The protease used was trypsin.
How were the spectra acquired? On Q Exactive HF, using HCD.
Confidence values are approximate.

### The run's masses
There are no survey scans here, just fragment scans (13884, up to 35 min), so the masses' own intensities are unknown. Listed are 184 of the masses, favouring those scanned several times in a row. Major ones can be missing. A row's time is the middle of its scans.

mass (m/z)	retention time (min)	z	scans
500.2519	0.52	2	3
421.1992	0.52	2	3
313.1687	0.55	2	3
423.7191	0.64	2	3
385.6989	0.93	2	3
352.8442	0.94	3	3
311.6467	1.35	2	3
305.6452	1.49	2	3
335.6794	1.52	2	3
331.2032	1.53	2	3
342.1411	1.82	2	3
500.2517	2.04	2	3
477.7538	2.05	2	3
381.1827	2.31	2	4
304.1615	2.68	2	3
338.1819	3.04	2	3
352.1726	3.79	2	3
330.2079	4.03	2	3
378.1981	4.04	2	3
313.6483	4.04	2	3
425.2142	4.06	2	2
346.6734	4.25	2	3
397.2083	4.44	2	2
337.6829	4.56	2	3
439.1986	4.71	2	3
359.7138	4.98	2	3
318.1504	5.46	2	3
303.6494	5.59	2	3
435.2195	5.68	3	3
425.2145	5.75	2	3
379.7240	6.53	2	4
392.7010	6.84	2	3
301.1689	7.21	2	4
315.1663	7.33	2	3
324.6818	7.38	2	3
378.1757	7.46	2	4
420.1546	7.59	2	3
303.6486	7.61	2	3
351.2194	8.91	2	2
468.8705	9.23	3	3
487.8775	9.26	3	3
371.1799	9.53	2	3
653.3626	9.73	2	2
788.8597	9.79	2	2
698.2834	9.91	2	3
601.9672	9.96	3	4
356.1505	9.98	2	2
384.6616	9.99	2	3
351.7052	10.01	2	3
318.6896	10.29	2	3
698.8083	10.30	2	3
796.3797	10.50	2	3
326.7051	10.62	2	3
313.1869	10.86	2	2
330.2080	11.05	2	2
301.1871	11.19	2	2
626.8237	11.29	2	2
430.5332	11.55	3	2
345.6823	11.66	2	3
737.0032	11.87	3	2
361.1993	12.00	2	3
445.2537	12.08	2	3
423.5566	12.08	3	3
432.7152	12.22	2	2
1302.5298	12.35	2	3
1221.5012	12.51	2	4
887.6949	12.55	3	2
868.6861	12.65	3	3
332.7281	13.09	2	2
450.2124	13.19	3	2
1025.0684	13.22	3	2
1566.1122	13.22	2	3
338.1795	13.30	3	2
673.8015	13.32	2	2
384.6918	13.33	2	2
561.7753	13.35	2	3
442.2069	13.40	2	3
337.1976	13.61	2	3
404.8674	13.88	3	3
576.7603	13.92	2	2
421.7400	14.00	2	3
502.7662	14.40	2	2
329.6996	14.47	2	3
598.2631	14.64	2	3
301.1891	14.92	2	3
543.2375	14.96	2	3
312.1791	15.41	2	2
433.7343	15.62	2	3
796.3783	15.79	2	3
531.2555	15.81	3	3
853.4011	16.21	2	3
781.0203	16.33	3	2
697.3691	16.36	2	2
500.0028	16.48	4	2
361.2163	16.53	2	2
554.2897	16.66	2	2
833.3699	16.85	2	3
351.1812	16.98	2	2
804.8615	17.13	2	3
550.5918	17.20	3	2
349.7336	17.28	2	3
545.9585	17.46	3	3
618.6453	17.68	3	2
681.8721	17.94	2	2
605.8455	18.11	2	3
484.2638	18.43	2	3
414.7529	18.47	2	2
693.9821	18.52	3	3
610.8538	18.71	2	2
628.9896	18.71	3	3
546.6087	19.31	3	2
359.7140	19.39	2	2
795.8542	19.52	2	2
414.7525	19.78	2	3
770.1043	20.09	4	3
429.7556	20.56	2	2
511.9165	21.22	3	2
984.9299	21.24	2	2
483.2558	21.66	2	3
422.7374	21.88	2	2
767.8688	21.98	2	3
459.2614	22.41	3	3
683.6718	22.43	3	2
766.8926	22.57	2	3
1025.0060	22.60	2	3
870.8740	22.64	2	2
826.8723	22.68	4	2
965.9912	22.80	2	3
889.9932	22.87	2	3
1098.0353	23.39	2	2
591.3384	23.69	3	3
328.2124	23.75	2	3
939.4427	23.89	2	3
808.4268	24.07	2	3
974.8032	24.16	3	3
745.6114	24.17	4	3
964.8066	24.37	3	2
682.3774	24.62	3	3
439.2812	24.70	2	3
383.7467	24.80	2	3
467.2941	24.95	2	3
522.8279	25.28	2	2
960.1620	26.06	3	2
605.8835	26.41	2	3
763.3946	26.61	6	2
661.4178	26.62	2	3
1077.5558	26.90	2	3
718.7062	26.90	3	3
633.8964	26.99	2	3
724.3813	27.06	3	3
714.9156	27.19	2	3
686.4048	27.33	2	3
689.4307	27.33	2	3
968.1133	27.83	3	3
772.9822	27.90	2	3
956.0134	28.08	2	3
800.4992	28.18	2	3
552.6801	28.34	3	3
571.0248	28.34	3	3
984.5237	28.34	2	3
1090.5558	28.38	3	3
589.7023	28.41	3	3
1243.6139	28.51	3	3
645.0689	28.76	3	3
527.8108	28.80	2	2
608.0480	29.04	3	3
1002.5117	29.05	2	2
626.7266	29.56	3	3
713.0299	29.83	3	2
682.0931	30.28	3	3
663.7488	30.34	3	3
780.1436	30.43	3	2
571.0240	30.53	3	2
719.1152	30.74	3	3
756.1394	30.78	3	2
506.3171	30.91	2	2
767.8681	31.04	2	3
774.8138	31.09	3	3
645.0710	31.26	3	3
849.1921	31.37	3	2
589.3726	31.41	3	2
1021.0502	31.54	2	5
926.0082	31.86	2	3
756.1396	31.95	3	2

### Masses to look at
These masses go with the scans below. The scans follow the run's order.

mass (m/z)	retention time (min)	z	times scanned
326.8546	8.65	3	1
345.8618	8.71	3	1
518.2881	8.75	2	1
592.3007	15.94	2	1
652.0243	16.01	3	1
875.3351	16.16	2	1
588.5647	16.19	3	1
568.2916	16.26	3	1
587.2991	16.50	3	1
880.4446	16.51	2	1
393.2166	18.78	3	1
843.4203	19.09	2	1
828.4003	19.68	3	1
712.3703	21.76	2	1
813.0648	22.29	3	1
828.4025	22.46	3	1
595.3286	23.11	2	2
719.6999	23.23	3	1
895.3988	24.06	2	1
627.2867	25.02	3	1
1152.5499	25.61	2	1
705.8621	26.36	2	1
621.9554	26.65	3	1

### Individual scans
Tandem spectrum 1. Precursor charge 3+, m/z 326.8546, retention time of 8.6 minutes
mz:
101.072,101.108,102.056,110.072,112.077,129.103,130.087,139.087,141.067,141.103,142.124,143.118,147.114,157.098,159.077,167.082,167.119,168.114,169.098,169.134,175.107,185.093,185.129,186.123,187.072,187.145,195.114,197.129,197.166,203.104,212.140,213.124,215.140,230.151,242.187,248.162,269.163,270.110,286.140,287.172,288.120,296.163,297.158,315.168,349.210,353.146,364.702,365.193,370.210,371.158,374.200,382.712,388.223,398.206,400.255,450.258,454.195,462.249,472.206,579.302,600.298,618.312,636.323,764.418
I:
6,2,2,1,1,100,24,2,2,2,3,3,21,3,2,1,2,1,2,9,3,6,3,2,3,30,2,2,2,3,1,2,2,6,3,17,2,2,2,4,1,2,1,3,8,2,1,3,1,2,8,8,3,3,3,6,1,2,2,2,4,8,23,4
Match: TLKGETTTK
Certainty: 99%
Peaks accounted for:
y1 +K 147.11
y2 +T 248.16
y3 +T 349.21
y3^2+ 175.11
y4 +T 450.26
y5 +E 579.30
y6 +G 636.32
y7 +K 764.42
y7^2+ 382.71
b2 +TL 215.14
b4 +KG 400.26
y1-18 129.10
y1-17 130.09
y2-18 230.15
y6-18 618.31
y7-17^2+ 374.20
b2-18 197.13
a2 187.15
internal-GE-28 159.08
internal-TT-18 185.09
internal-KG 186.12
internal-GE 187.07
internal-TT 203.10
internal-LK 242.19
internal-GET-18 270.11
internal-GET 288.12
internal-KGE-18 297.16
internal-KGE 315.17
K immonium 101.11
E immonium 102.06

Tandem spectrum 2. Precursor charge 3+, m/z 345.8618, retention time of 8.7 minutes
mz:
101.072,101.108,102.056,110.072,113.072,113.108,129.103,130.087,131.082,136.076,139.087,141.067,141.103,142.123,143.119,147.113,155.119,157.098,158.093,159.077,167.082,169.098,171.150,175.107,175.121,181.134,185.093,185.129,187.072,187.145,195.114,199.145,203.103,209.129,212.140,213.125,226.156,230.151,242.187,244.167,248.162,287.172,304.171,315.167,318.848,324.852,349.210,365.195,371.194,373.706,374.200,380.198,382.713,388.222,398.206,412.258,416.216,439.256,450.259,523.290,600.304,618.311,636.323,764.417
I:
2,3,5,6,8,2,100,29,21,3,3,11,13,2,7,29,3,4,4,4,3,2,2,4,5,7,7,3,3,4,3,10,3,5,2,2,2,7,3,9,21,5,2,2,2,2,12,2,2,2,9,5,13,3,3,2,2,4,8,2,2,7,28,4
Relative to scan 1, this peptide measures about 57.02 Da heavier. Recurring here: scan 1's y1, y2, y3, y3^2+, y4, y6, y7 and y7^2+.
Match: (cam)-TLKGETTTK
Certainty: 90%
Peaks accounted for:
y1 +K 147.11
y2 +T 248.16
y3 +T 349.21
y3^2+ 175.11
y4 +T 450.26
y6 +GE 636.32
y7 +K 764.42
y7^2+ 382.71
y8^2+ +L 439.26
b1 +(cam)-T 159.08
y1-18 129.10
y1-17 130.09
y2-18 230.15
y6-18 618.31
y7-18^2+ 373.71
y7-17^2+ 374.20
a1 131.08
a2 244.17
internal-TT-18 185.09
internal-GE 187.07
internal-TT 203.10
internal-LK 242.19
internal-KGE 315.17
internal-KGET 416.22
K immonium 101.11
E immonium 102.06

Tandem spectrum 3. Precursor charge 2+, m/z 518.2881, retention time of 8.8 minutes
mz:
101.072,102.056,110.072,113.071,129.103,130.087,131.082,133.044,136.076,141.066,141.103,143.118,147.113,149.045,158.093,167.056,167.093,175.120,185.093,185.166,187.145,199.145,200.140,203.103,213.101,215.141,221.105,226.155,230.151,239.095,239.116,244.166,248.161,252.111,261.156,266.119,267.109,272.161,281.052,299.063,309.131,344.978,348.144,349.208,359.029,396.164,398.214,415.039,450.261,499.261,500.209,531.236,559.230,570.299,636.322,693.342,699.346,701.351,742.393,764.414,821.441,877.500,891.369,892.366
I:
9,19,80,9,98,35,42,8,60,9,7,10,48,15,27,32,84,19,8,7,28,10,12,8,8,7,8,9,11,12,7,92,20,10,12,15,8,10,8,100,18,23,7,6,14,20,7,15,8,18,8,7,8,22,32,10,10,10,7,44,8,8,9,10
Same neutral mass as scan 2, in a different charge state and at about the same time. Recurring here: scan 2's y1, y2, y3, y4, y6 and y7.
Match: (cam)-TLKGETTTK
Certainty: 70%
Peaks accounted for:
y1 +K 147.11
y2 +T 248.16
y3 +T 349.21
y4 +T 450.26
y6 +GE 636.32
y7 +K 764.41
y8 +L 877.50
b2 +(cam)-TL 272.16
y1-18 129.10
y1-17 130.09
y2-18 230.15
a1 131.08
a2 244.17
E immonium 102.06

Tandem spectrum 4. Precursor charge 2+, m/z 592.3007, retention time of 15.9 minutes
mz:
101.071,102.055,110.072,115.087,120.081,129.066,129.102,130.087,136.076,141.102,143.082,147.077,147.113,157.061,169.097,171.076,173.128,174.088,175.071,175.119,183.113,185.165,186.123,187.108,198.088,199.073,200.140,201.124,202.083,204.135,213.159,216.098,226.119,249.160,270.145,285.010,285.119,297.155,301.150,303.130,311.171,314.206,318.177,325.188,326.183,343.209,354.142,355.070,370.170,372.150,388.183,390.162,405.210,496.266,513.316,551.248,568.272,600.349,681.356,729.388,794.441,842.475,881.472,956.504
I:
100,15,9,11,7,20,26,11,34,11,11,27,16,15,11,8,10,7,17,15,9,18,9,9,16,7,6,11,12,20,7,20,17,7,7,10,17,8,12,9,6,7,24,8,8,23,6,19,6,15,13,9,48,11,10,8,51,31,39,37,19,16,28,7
Match: SSQSLLYSNGK
Certainty: 99%
Peaks accounted for:
y1 +K 147.11
y2 +G 204.14
y3 +N 318.18
y4 +S 405.21
y5 +Y 568.27
y6 +L 681.36
y7 +L 794.44
y8 +S 881.47
b2 +SS 175.07
b3 +Q 303.13
b4 +S 390.16
y1-18 129.10
y1-17 130.09
y2-18 186.12
y2-17 187.11
y3-17 301.15
y4-17 388.18
y5-17 551.25
y9-18^2+ 496.27
b2-18 157.06
b3-18 285.12
b4-18 372.15
a2 147.08
internal-SL-28 173.13
internal-SN-28 174.09
internal-SL-18 183.11
internal-SQ-18 198.09
internal-SL 201.12
internal-SN 202.08
internal-SQ 216.10
internal-SLL 314.21
Q immonium 101.07
Y immonium 136.08

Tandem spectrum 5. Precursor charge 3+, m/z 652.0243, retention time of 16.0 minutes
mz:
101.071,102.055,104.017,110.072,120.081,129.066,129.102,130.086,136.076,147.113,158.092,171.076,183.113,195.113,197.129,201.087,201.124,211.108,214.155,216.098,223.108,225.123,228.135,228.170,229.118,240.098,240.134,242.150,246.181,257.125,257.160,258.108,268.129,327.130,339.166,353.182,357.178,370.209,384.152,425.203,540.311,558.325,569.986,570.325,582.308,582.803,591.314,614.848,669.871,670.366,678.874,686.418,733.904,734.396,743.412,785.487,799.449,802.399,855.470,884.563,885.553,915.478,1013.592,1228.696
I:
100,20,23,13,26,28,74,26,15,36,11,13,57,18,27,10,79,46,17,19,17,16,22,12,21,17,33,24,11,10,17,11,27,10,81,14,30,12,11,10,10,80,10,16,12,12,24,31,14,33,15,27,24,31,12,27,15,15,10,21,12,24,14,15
Match: EVQLQQSGAEVVKPGASVK
Certainty: 75%
Peaks accounted for:
y1 +K 147.11
y2 +V 246.18
y6 558.33
y7 +K 686.42
y8 +V 785.49
y9 +V 884.56
y10 +E 1013.59
y13 +SGA 1228.70
y13^2+ 614.85
y14^2+ +Q 678.87
y16^2+ +LQ 799.45
b2 +EV 229.12
b3 +Q 357.18
y1-18 129.10
y1-17 130.09
y2-18 228.17
y6-18 540.31
y14-18^2+ 669.87
y14-17^2+ 670.37
y15-18^2+ 733.90
y15-17^2+ 734.40
b2-18 211.11
b3-18 339.17
a1 102.06
a2 201.12
internal-GA 129.07
internal-AE 201.09
internal-QL-28 214.16
internal-QS 216.10
internal-VQ 228.14
internal-GAE-18 240.10
internal-QL 242.15
internal-QQ 257.13
internal-GAE 258.11
internal-QLQ 370.21
Q immonium 101.07

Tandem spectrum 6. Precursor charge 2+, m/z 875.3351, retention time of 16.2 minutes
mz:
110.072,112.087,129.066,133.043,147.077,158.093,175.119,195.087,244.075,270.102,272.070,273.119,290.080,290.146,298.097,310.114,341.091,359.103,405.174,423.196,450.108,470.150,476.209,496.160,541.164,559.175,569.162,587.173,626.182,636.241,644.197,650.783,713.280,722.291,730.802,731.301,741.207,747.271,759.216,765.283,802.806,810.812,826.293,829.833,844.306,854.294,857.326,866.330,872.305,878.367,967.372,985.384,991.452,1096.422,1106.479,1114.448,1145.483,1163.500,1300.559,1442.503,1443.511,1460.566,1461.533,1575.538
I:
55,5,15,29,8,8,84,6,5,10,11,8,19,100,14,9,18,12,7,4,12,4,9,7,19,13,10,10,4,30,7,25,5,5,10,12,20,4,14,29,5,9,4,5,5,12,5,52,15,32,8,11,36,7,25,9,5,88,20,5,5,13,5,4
Match: EC(cam)C(cam)HGDLLEC(cam)ADDR
Certainty: 99%
Peaks accounted for:
y1 +R 175.12
y2 +D 290.15
y3 +D 405.17
y4 +A 476.21
y5 +C(cam) 636.24
y6 +E 765.28
y7 +L 878.37
y8 +L 991.45
y9 +D 1106.48
y10 +G 1163.50
y11 +H 1300.56
y11^2+ 650.78
y12^2+ +C(cam) 730.80
y13^2+ +C(cam) 810.81
b2 +EC(cam) 290.08
b3 +C(cam) 450.11
b4 +H 587.17
b5 +G 644.20
b6 +D 759.22
b7 +L 872.31
b8 +L 985.38
b13 1575.54
y1-17 158.09
y2-17 273.12
y6-18 747.27
y10-18 1145.48
y12-17^2+ 722.29
b2-18 272.07
b4-18 569.16
b5-18 626.18
b6-18 741.21
b7-18 854.29
b8-18 967.37
b9-18 1096.42
b12-18 1442.50
a4 559.18
a7 844.31
precursor-18^2+ 866.33
internal-HG 195.09
internal-C(cam)H-28 270.10
internal-C(cam)H 298.10
internal-HGD 310.11
internal-HGDL 423.20
H immonium 110.07
R-17 immonium 112.09
C(cam) immonium 133.04
y12^2+ isotope 731.30
b12-18 isotope 1443.51

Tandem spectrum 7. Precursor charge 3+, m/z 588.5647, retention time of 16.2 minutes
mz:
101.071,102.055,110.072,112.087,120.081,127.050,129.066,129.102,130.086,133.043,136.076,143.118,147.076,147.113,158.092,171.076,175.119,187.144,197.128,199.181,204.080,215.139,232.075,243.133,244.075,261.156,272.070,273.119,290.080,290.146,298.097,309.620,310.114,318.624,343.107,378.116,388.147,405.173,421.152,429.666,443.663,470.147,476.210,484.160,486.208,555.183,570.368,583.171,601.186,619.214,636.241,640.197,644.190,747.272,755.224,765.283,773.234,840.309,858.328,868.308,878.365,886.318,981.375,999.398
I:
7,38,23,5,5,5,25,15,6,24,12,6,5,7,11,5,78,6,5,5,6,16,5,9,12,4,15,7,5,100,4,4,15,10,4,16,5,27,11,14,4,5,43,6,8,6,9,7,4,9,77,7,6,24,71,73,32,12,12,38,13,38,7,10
Against scan 6, the neutral mass is about 14.02 Da heavier. Recurring here: that scan's b2, y1, y2, y3, y4, y5, y6 and y7. Shifted by that mass: scan 6's b4 to 601.19, b6 to 773.23, b7 to 886.32, b8 to 999.40.
Match: EC(cam)C(pam)HGDLLEC(cam)ADDR
Certainty: 70%
Peaks accounted for:
y1 +R 175.12
y2 +D 290.15
y3 +D 405.17
y4 +A 476.21
y5 +C(cam) 636.24
y5^2+ 318.62
y6 +E 765.28
y7 +L 878.37
b2 +EC(cam) 290.08
b4 +C(pam)H 601.19
b6 +GD 773.23
b7 +L 886.32
b7^2+ 443.66
b8 +L 999.40
y1-17 158.09
y2-17 273.12
y3-17 388.15
y5-17 619.21
y5-18^2+ 309.62
y5-17^2+ 310.11
y6-18 747.27
b2-18 272.07
b4-18 583.17
b5-18 640.20
b6-18 755.22
b6-18^2+ 378.12
b7-18 868.31
a1 102.06
a7 858.33
internal-C(cam)A-28 204.08
internal-LE-28 215.14
internal-C(cam)A 232.08
internal-LE 243.13
internal-C(pam)HGD 484.16
H immonium 110.07
R-17 immonium 112.09
C(cam) immonium 133.04

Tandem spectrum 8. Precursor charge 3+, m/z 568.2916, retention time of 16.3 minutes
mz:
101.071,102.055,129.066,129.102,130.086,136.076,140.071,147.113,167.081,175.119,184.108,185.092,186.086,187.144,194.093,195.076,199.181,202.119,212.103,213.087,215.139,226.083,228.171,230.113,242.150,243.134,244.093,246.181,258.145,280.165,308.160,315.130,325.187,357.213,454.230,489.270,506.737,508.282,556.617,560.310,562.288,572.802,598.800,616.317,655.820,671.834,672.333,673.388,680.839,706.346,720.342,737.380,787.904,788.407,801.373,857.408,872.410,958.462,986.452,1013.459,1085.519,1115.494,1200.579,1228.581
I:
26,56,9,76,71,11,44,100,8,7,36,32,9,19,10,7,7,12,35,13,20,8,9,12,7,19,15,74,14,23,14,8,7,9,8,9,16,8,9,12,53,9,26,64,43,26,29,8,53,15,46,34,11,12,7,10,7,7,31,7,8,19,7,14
Match: QTLESERGELANEVK
Certainty: 99%
Peaks accounted for:
y1 +K 147.11
y2 +V 246.18
y4 +NE 489.27
y6 +LA 673.39
y9^2+ +RGE 508.28
y10^2+ +E 572.80
y11^2+ +S 616.32
y12^2+ +E 680.84
y13^2+ +L 737.38
y14^2+ +T 787.90
b2 +QT 230.11
y1-18 129.10
y1-17 130.09
y2-18 228.17
y3-18 357.21
y12-18^2+ 671.83
b2-18 212.10
b2-17 213.09
b3-18 325.19
b4-18 454.23
b9-17 1013.46
b9-18^2+ 506.74
b11-18^2+ 598.80
b12-18^2+ 655.82
b13-18^2+ 720.34
a1 101.07
a2 202.12
precursor-18^3+ 562.29
internal-AN 186.09
internal-TL-28 187.14
internal-TL 215.14
internal-NE-18 226.08
internal-LE 243.13
internal-NE 244.09
internal-ANE 315.13
E immonium 102.06
y12-18^2+ isotope 672.33
y14^2+ isotope 788.41

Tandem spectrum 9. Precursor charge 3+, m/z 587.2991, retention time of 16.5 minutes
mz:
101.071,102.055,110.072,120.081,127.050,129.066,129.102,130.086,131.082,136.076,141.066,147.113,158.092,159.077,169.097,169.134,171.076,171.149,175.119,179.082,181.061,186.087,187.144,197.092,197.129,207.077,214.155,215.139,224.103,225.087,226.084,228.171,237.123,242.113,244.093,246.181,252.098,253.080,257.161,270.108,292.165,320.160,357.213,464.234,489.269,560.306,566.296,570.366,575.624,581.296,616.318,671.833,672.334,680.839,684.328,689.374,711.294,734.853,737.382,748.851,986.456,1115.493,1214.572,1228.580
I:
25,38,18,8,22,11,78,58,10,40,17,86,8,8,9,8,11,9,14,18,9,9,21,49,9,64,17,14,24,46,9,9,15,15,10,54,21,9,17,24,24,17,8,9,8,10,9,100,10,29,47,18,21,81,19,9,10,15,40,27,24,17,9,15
Relative to scan 8, this peptide measures about 57.02 Da heavier. The peaks in common include scan 8's y1, y2, y4, y11^2+, y12^2+ and y13^2+.
Match: (cam)-QTLESERGELANEVK
Certainty: 85%
Peaks accounted for:
y1 +K 147.11
y2 +V 246.18
y4 +NE 489.27
y5 +A 560.31
y11^2+ 616.32
y12^2+ +E 680.84
y13^2+ +L 737.38
b1 +(cam)-Q 186.09
y1-18 129.10
y1-17 130.09
y2-18 228.17
y3-18 357.21
y12-18^2+ 671.83
b2-17 270.11
b12-18^2+ 684.33
b13-18^2+ 748.85
a1 158.09
precursor-18^3+ 581.30
Q immonium 101.07
E immonium 102.06
y12-18^2+ isotope 672.33

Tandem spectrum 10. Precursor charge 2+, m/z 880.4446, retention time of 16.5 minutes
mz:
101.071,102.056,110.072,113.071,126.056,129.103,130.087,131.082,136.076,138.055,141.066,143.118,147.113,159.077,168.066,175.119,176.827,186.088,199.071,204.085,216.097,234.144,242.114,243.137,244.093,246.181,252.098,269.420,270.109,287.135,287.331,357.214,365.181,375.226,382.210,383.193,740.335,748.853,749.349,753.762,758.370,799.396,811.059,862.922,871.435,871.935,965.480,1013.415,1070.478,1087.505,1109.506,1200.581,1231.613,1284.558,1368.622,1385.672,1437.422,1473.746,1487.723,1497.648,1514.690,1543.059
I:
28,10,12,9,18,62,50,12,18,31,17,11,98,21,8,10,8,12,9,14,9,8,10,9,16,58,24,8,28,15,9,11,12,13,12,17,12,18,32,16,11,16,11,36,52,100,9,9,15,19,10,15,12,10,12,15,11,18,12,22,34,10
The same neutral mass as scan 9, at another charge and at about the same time. Shared peaks include that scan's b1, y1 and y2.
Match: (cam)-QTLESERGELANEVK
Certainty: 85%
Peaks accounted for:
y1 +K 147.11
y2 +V 246.18
y3 +E 375.23
y11 1231.61
y13 +LE 1473.75
b1 +(cam)-Q 186.09
b2 +T 287.14
b9 1087.51
b10 +L 1200.58
b12 +AN 1385.67
b13 +E 1514.69
y1-18 129.10
y1-17 130.09
y3-18 357.21
b2-17 270.11
b3-18 382.21
b3-17 383.19
b9-17 1070.48
b12-17 1368.62
b13-18^2+ 748.85
b13-17^2+ 749.35
precursor-18^2+ 871.44
precursor-17^2+ 871.94
internal-NE-28 216.10
internal-NE 244.09
Q immonium 101.07
E immonium 102.06

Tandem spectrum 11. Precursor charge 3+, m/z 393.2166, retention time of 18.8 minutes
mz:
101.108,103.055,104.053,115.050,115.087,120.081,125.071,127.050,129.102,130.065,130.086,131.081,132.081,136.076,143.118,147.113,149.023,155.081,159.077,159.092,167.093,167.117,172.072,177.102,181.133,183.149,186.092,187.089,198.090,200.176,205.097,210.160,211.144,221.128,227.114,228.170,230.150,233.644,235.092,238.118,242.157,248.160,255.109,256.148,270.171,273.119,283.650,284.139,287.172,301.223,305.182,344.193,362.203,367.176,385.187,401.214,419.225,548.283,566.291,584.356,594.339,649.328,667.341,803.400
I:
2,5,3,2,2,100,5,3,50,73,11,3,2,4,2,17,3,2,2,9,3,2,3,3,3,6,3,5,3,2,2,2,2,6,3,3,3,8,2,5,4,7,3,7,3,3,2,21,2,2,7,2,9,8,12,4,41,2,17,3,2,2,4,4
Match: KVPWTFGGGTK
Certainty: 99%
Peaks accounted for:
y1 +K 147.11
y2 +T 248.16
y3 +G 305.18
y4 +G 362.20
y5 +G 419.23
y6 +F 566.29
y6^2+ 283.65
y7 +T 667.34
b2 +KV 228.17
y1-18 129.10
y1-17 130.09
y2-18 230.15
y3-18 287.17
y4-18 344.19
y5-18 401.21
y6-18 548.28
y7-18 649.33
b2-18 210.16
b2-17 211.14
b5-18 594.34
a1 101.11
a2 200.18
internal-GG 115.05
internal-GT-28 131.08
internal-GT 159.08
internal-GGG 172.07
internal-FG-28 177.10
internal-FG 205.10
internal-GGGT 273.12
internal-PW 284.14
internal-PWT-18 367.18
internal-PWT 385.19
F immonium 120.08
W immonium 159.09

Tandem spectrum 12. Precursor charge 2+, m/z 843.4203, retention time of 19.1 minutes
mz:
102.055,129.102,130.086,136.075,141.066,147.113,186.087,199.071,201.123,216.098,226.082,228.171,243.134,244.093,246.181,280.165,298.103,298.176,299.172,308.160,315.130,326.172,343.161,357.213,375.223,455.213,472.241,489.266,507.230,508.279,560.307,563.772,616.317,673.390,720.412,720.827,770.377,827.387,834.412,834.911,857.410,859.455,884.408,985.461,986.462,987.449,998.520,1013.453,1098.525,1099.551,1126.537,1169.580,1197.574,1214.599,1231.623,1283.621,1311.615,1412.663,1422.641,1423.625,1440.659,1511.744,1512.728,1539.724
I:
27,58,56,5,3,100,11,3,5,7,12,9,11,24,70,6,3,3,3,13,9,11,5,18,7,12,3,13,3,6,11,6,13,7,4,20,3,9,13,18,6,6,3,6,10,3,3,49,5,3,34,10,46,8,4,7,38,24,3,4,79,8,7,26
Relative to scan 8, this peptide measures about 17.03 Da lighter. Shared peaks include scan 8's y1, y2, y4, y6, y9^2+ and y11^2+.
Match: (pyro)-QTLESERGELANEVK
Certainty: 99%
Peaks accounted for:
y1 +K 147.11
y2 +V 246.18
y3 +E 375.22
y4 +N 489.27
y5 +A 560.31
y6 +L 673.39
y8 +GE 859.46
y9^2+ +R 508.28
y11 +SE 1231.62
y11^2+ 616.32
b3 +(pyro)-QTL 326.17
b4 +E 455.21
b7 +SER 827.39
b8 +G 884.41
b9 +E 1013.45
b9^2+ 507.23
b10 +L 1126.54
b10^2+ 563.77
b11 +A 1197.57
b12 +N 1311.62
b13 +E 1440.66
b13^2+ 720.83
b14 +V 1539.72
y1-18 129.10
y1-17 130.09
y2-18 228.17
y3-18 357.21
y4-17 472.24
y9-17 998.52
y11-17 1214.60
b3-18 308.16
b13-18 1422.64
b13-17 1423.63
a3 298.18
a9 985.46
a11 1169.58
a12 1283.62
a13 1412.66
precursor-18^2+ 834.41
precursor-17^2+ 834.91
internal-AN 186.09
internal-NE-28 216.10
internal-NE-18 226.08
internal-LE 243.13
internal-NE 244.09
internal-LAN 299.17
internal-ANE 315.13
internal-NEV 343.16
E immonium 102.06

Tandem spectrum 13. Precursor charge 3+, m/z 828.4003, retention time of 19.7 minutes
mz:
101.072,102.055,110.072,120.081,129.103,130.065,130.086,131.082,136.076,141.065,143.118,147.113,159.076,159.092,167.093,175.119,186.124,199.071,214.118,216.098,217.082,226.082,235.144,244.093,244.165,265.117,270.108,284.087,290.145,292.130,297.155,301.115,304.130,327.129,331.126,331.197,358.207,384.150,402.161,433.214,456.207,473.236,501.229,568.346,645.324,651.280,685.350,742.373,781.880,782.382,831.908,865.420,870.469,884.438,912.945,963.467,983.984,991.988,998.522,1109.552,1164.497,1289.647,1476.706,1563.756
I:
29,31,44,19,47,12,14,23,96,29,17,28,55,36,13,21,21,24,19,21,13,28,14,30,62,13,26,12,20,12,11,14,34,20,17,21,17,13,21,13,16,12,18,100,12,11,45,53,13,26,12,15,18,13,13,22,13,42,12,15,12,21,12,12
Match: ASENVGTYVSWYQQKPE(cam)QSPK
Certainty: 40%
Competing matches: ASENVGTYVSWYQQK(cam)PEQSPK, probability 35%
Peaks accounted for, assuming the first:
y1 +K 147.11
y2 +P 244.17
y3 +S 331.20
y5 +E(cam)Q 645.32
y6 +P 742.37
y7 +K 870.47
y8 +Q 998.52
y10 +YQ 1289.65
y12^2+ +SW 781.88
y14^2+ +YV 912.95
y15^2+ +T 963.47
y16^2+ +G 991.99
b2 +AS 159.08
b4 +EN 402.16
b5 +V 501.23
y1-18 129.10
y1-17 130.09
y9-17 1109.55
b2-18 141.07
b3-18 270.11
b4-18 384.15
a2 131.08
a5 473.24
internal-NV-28 186.12
internal-SE-18 199.07
internal-NV 214.12
internal-QS 216.10
internal-SE 217.08
internal-EN-18 226.08
internal-EN 244.09
internal-TY 265.12
internal-YQ 292.13
internal-SEN 331.13
Q immonium 101.07
E immonium 102.06
Y immonium 136.08
W immonium 159.09

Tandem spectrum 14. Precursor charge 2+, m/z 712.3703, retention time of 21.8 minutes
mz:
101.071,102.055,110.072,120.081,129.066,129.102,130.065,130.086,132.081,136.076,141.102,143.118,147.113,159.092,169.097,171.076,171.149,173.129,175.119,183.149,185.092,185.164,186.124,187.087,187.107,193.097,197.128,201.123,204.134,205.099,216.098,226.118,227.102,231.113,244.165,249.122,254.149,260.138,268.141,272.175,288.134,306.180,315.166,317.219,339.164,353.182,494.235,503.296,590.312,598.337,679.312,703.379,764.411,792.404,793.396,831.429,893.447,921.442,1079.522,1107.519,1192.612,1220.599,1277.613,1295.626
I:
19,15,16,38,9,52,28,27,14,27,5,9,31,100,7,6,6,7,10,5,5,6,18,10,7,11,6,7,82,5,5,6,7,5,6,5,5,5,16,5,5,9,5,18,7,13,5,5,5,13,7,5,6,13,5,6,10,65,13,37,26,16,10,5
Match: (pyro)-QRPEQGLEWIGK
Certainty: 99%
Peaks accounted for:
y1 +K 147.11
y2 +G 204.13
y3 +I 317.22
y4 +W 503.30
b2 +(pyro)-QR 268.14
b4 +PE 494.24
b6 +QG 679.31
b7 +L 792.40
b8 +E 921.44
b9 +W 1107.52
b10 +I 1220.60
b11 +G 1277.61
y1-18 129.10
y1-17 130.09
y2-18 186.12
y2-17 187.11
a8 893.45
a9 1079.52
a10 1192.61
internal-PE 227.10
Q immonium 101.07
E immonium 102.06
W immonium 159.09

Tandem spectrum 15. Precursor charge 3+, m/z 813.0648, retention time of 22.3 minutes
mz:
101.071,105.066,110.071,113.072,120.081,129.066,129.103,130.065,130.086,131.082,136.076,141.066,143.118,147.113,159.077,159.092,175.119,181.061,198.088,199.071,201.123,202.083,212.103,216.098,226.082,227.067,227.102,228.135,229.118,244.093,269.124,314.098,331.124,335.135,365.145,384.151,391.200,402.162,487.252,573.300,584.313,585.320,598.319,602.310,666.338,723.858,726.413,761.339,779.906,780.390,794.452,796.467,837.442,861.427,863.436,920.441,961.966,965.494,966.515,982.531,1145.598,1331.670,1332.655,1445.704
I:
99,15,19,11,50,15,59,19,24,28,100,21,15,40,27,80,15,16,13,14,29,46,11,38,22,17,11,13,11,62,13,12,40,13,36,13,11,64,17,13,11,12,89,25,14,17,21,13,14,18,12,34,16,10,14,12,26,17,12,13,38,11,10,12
Match: ASQDISNYLNWYQQKPD(-h2o)GTVK
Certainty: 60%
Competing matches: ASQDISNYLNWYQQKPDGT(-h2o)VK, probability 25%
Peaks accounted for, assuming the first:
y1 +K 147.11
y6 598.32
y7 +K 726.41
y9 +QQ 982.53
y10 +Y 1145.60
y10^2+ 573.30
y11 +W 1331.67
y11^2+ 666.34
y12 +N 1445.70
y13^2+ +L 779.91
y14^2+ +Y 861.43
y16^2+ +SN 961.97
b2 +AS 159.08
b4 +QD 402.16
b15^2+ 920.44
y1-18 129.10
y1-17 130.09
y8-17 837.44
y9-17 965.49
b2-18 141.07
b3-18 269.12
b4-18 384.15
a2 131.08
internal-SQ-18 198.09
internal-IS 201.12
internal-SN 202.08
internal-SQ 216.10
internal-LN 228.14
internal-DI 229.12
internal-QD 244.09
internal-SQD 331.12
internal-SNY 365.15
internal-NYL 391.20
Q immonium 101.07
Y immonium 136.08
W immonium 159.09

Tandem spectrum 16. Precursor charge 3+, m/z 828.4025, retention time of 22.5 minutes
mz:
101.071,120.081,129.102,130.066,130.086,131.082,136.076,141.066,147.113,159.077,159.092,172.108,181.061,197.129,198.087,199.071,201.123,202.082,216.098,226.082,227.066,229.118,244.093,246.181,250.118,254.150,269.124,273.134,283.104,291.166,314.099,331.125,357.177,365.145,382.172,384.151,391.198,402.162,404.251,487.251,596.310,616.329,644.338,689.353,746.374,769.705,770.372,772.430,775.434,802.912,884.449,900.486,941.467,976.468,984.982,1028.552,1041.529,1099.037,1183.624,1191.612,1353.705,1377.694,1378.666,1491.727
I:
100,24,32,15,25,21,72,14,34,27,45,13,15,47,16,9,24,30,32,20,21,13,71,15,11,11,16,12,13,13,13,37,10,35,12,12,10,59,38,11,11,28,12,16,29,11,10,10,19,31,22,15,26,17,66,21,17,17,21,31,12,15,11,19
Match: none found

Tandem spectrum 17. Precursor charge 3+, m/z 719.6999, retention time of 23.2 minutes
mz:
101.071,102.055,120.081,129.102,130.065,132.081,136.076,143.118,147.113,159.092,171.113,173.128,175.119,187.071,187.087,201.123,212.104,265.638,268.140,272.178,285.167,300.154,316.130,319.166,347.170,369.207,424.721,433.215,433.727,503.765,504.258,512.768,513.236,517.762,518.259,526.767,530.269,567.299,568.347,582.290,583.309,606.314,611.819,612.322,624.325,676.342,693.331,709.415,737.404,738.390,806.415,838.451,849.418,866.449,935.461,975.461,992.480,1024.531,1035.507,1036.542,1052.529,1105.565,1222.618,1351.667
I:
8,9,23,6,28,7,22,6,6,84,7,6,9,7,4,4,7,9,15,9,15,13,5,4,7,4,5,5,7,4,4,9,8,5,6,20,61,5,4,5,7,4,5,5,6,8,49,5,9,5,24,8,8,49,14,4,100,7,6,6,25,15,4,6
Match: QRPGQGLEWIGEIYPSNGR
Certainty: 75%
Peaks accounted for:
y1 +R 175.12
y4 +SNG 433.22
y5 +P 530.27
y5^2+ 265.64
y6 +Y 693.33
y6^2+ 347.17
y7 +I 806.42
y8 +E 935.46
y9 +G 992.48
y10 +I 1105.57
b2 +QR 285.17
b5 +PGQ 567.30
b6 +G 624.33
b7 +L 737.40
b7^2+ 369.21
b8 +E 866.45
b8^2+ 433.73
b9 +W 1052.53
b9^2+ 526.77
b10^2+ +I 583.31
b11^2+ +G 611.82
b12 +E 1351.67
b12^2+ 676.34
y9-17 975.46
b2-17 268.14
b6-18 606.31
b8-17 849.42
b8-18^2+ 424.72
b9-17 1035.51
b9-18^2+ 517.76
b9-17^2+ 518.26
a1 101.07
a7 709.42
a8 838.45
a9 1024.53
internal-GL-28 143.12
internal-GL 171.11
internal-GE 187.07
internal-GLE 300.15
internal-EW 316.13
internal-PGQGLE 582.29
E immonium 102.06
Y immonium 136.08
W immonium 159.09
b11^2+ isotope 612.32

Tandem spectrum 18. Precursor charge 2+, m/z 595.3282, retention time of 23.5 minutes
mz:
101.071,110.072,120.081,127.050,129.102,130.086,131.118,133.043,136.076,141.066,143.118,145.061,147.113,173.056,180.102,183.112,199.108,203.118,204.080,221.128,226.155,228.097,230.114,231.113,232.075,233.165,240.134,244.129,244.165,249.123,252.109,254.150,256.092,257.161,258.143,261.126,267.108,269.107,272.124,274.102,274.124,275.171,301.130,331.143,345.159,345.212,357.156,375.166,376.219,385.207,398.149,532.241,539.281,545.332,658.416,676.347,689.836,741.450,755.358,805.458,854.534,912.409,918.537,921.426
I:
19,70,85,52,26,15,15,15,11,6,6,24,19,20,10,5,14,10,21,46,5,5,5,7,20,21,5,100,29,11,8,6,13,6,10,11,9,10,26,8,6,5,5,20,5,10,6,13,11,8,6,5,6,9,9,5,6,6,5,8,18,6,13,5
Match: (cam)-DVLM(ox)ISLTPK
Certainty: 80%
Competing matches: D(cam)VLM(ox)ISLTPK, probability 10%
Peaks accounted for, assuming the first:
y1 +K 147.11
y2 +P 244.17
y3 +T 345.21
y5 +SL 545.33
y6 +I 658.42
y7 +M(ox) 805.46
y8 +L 918.54
b1 +(cam)-D 173.06
b2 +V 272.12
b3 +L 385.21
b4 +M(ox) 532.24
y1-18 129.10
y1-17 130.09
y2-18 226.16
y7-64 741.45
y8-64 854.53
a1 145.06
a2 244.13

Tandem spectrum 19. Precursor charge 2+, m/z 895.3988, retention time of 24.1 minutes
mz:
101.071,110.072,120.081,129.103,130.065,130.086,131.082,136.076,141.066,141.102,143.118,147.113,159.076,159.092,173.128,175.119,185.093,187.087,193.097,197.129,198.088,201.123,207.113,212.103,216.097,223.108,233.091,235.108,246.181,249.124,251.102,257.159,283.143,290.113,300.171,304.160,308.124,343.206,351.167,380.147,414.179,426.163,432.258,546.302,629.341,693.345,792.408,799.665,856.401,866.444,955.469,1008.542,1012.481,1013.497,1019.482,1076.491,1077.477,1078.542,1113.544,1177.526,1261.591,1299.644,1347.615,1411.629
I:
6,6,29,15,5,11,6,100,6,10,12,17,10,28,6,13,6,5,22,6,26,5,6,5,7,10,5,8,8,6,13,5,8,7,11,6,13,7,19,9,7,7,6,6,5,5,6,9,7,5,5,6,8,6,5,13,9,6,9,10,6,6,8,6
Match: ASGYSFTGYYM(ox)NWVK
Certainty: 99%
Peaks accounted for:
y1 +K 147.11
y2 +V 246.18
y3 +W 432.26
y4 +N 546.30
y5 +M(ox) 693.35
y6 +Y 856.40
y8 +GY 1076.49
y9 +T 1177.53
y11 +SF 1411.63
b2 +AS 159.08
b3 +G 216.10
y1-18 129.10
y1-17 130.09
y5-64 629.34
y6-64 792.41
y7-64 955.47
y8-64 1012.48
b2-18 141.07
b3-18 198.09
a2 131.08
internal-SF-28 207.11
internal-YS-28 223.11
internal-YS-18 233.09
internal-SF 235.11
internal-FT 249.12
internal-YS 251.10
internal-SGY-18 290.11
internal-SGY 308.12
F immonium 120.08
Y immonium 136.08
W immonium 159.09

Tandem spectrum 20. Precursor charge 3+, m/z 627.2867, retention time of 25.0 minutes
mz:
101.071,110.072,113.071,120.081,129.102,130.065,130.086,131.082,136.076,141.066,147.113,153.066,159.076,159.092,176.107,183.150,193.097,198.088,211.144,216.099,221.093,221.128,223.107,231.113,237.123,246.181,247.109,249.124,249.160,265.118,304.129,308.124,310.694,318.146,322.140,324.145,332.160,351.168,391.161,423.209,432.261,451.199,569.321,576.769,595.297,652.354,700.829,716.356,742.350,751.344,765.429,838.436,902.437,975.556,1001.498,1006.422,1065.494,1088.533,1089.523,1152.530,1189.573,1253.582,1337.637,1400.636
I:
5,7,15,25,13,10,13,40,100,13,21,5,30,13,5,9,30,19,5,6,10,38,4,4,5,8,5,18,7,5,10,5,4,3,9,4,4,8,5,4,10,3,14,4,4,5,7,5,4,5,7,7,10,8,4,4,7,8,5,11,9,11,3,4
Match: ASGYTFTSYWM(ox)HWVK
Certainty: 99%
Peaks accounted for:
y1 +K 147.11
y2 +V 246.18
y3 +W 432.26
y4 +H 569.32
y5 +M(ox) 716.36
y6 +W 902.44
y7 +Y 1065.49
y8 +S 1152.53
y8^2+ 576.77
y9 +T 1253.58
y10 +F 1400.64
y10^2+ 700.83
y11^2+ +T 751.34
b2 +AS 159.08
b3 +G 216.10
y1-18 129.10
y1-17 130.09
y5-64 652.35
y6-64 838.44
y7-64 1001.50
y8-64 1088.53
y9-64 1189.57
y11-18^2+ 742.35
b2-18 141.07
b3-18 198.09
a2 131.08
internal-GY-28 193.10
internal-GY 221.09
internal-TF-28 221.13
internal-TF-18 231.11
internal-YT-28 237.12
internal-YT-18 247.11
internal-TF 249.12
internal-YT 265.12
internal-GYT-18 304.13
internal-SGY 308.12
internal-GYT 322.14
internal-HW 324.15
H immonium 110.07
F immonium 120.08
Y immonium 136.08
W immonium 159.09

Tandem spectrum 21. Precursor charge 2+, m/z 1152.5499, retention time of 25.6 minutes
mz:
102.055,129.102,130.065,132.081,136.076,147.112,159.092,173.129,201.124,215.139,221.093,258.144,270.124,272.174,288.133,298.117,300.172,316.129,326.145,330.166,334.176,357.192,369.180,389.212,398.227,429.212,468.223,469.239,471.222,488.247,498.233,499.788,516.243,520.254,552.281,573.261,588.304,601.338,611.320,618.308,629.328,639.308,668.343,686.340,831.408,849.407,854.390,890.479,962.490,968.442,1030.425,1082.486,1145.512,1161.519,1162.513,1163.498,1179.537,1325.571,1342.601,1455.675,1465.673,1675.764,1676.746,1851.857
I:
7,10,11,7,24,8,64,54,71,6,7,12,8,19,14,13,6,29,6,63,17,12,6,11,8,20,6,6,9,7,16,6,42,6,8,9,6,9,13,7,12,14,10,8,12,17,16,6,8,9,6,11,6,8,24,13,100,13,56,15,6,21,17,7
Match: SLEWIGYIYPNNGGTSYNQK
Certainty: 75%
Peaks accounted for:
y1 +K 147.11
y3 +NQ 389.21
y4 +Y 552.28
y5 +S 639.31
y8 +GGT 854.39
y9 +N 968.44
y10 +N 1082.49
y11 +P 1179.54
y12 +Y 1342.60
y13 +I 1455.68
y15 +GY 1675.76
b2 +SL 201.12
b3 +E 330.17
b4 +W 516.24
b5 +I 629.33
b6 +G 686.34
b7 +Y 849.41
b8 +I 962.49
y1-18 129.10
y2-17 258.14
y11-18 1161.52
y11-17 1162.51
y12-17 1325.57
b4-18 498.23
b5-18 611.32
b6-18 668.34
b7-18 831.41
a2 173.13
a4 488.25
internal-GY 221.09
internal-WI-28 272.17
internal-EW-28 288.13
internal-EW-18 298.12
internal-WI 300.17
internal-EW 316.13
internal-PNN 326.15
internal-IGY 334.18
internal-WIG 357.19
internal-LEW 429.21
internal-WIGY 520.25
E immonium 102.06
Y immonium 136.08
W immonium 159.09

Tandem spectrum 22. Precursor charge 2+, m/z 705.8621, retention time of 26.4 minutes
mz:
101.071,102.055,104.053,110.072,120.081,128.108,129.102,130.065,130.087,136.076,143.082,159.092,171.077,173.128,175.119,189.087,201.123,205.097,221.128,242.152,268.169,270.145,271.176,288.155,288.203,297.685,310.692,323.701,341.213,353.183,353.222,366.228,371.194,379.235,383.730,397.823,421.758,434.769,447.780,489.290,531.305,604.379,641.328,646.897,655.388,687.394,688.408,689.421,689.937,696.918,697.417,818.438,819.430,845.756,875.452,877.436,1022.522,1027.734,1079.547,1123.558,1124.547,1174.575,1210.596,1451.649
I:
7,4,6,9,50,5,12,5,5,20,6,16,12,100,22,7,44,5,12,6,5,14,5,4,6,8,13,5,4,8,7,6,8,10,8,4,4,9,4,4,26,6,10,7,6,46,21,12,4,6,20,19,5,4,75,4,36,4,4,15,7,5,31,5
Match: SLSTFGMGVGWIR
Certainty: 99%
Peaks accounted for:
y1 +R 175.12
y2 +I 288.20
y4 +GW 531.31
y6 +GV 687.39
y7 +M 818.44
y8 +G 875.45
y9 +F 1022.52
y10 +T 1123.56
y11 +S 1210.60
b2 +SL 201.12
b3 +S 288.16
y2-17 271.18
b3-18 270.15
b4-18 371.19
a2 173.13
internal-ST-18 171.08
internal-ST 189.09
internal-FG 205.10
M immonium 104.05
F immonium 120.08
W immonium 159.09

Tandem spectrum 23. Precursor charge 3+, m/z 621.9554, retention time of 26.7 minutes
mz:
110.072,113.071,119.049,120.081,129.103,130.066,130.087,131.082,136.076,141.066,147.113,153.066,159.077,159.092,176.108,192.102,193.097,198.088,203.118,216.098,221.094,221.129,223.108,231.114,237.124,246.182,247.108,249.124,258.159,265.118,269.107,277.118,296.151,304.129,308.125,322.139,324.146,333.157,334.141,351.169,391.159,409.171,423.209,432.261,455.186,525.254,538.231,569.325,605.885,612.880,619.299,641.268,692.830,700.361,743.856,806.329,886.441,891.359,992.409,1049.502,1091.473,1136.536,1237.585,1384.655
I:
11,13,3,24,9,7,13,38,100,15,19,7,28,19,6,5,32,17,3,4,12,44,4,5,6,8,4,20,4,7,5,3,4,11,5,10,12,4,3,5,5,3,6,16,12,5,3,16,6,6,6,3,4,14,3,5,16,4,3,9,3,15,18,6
Against scan 20, this peptide measures about 15.99 Da lighter. The peaks in common include that scan's b2, b3, y1, y2, y3 and y4. Shifted by that mass: that scan's y5 to 700.36, y6 to 886.44, y7 to 1049.50, y8 to 1136.54, y9 to 1237.59.
Match: ASGYTFTSYWMHWVK
Certainty: 99%
Peaks accounted for:
y1 +K 147.11
y2 +V 246.18
y3 +W 432.26
y4 +H 569.33
y5 +M 700.36
y6 +W 886.44
y7 +Y 1049.50
y7^2+ 525.25
y8 +S 1136.54
y9 +T 1237.59
y9^2+ 619.30
y10 +F 1384.66
y10^2+ 692.83
b2 +AS 159.08
b3 +G 216.10
y1-18 129.10
y1-17 130.09
b2-18 141.07
b3-18 198.09
a2 131.08
internal-GY-28 193.10
internal-GY 221.09
internal-TF-28 221.13
internal-TF-18 231.11
internal-YT-28 237.12
internal-YT-18 247.11
internal-TF 249.12
internal-YT 265.12
internal-MH 269.11
internal-HW-28 296.15
internal-GYT-18 304.13
internal-SGY 308.13
internal-GYT 322.14
internal-HW 324.15
internal-SGYT 409.17
internal-WMH 455.19
internal-TSYW 538.23
internal-WMHW 641.27
H immonium 110.07
F immonium 120.08
Y immonium 136.08
W immonium 159.09

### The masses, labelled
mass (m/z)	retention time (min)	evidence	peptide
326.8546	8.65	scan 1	TLKGETTTK
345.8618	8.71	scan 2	(cam)-TLKGETTTK
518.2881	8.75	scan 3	(cam)-TLKGETTTK (uncertain)
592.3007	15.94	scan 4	SSQSLLYSNGK
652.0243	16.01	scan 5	EVQLQQSGAEVVKPGASVK (uncertain)
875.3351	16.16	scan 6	EC(cam)C(cam)HGDLLEC(cam)ADDR
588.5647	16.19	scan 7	EC(cam)C(pam)HGDLLEC(cam)ADDR (uncertain)
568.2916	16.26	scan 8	QTLESERGELANEVK
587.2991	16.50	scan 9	(cam)-QTLESERGELANEVK
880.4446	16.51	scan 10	(cam)-QTLESERGELANEVK
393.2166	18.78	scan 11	KVPWTFGGGTK
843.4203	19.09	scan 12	(pyro)-QTLESERGELANEVK
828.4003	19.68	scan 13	ASENVGTYVSWYQQKPE(cam)QSPK (only a guess)
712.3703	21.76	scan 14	(pyro)-QRPEQGLEWIGK
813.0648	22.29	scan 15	ASQDISNYLNWYQQKPD(-h2o)GTVK (site uncertain)
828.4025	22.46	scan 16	unlabelled
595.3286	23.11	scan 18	(cam)-DVLM(ox)ISLTPK (site uncertain)
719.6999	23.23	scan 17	QRPGQGLEWIGEIYPSNGR (uncertain)
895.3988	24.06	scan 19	ASGYSFTGYYM(ox)NWVK
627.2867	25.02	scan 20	ASGYTFTSYWM(ox)HWVK
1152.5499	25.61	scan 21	SLEWIGYIYPNNGGTSYNQK (uncertain)
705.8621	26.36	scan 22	SLSTFGMGVGWIR
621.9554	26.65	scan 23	ASGYTFTSYWMHWVK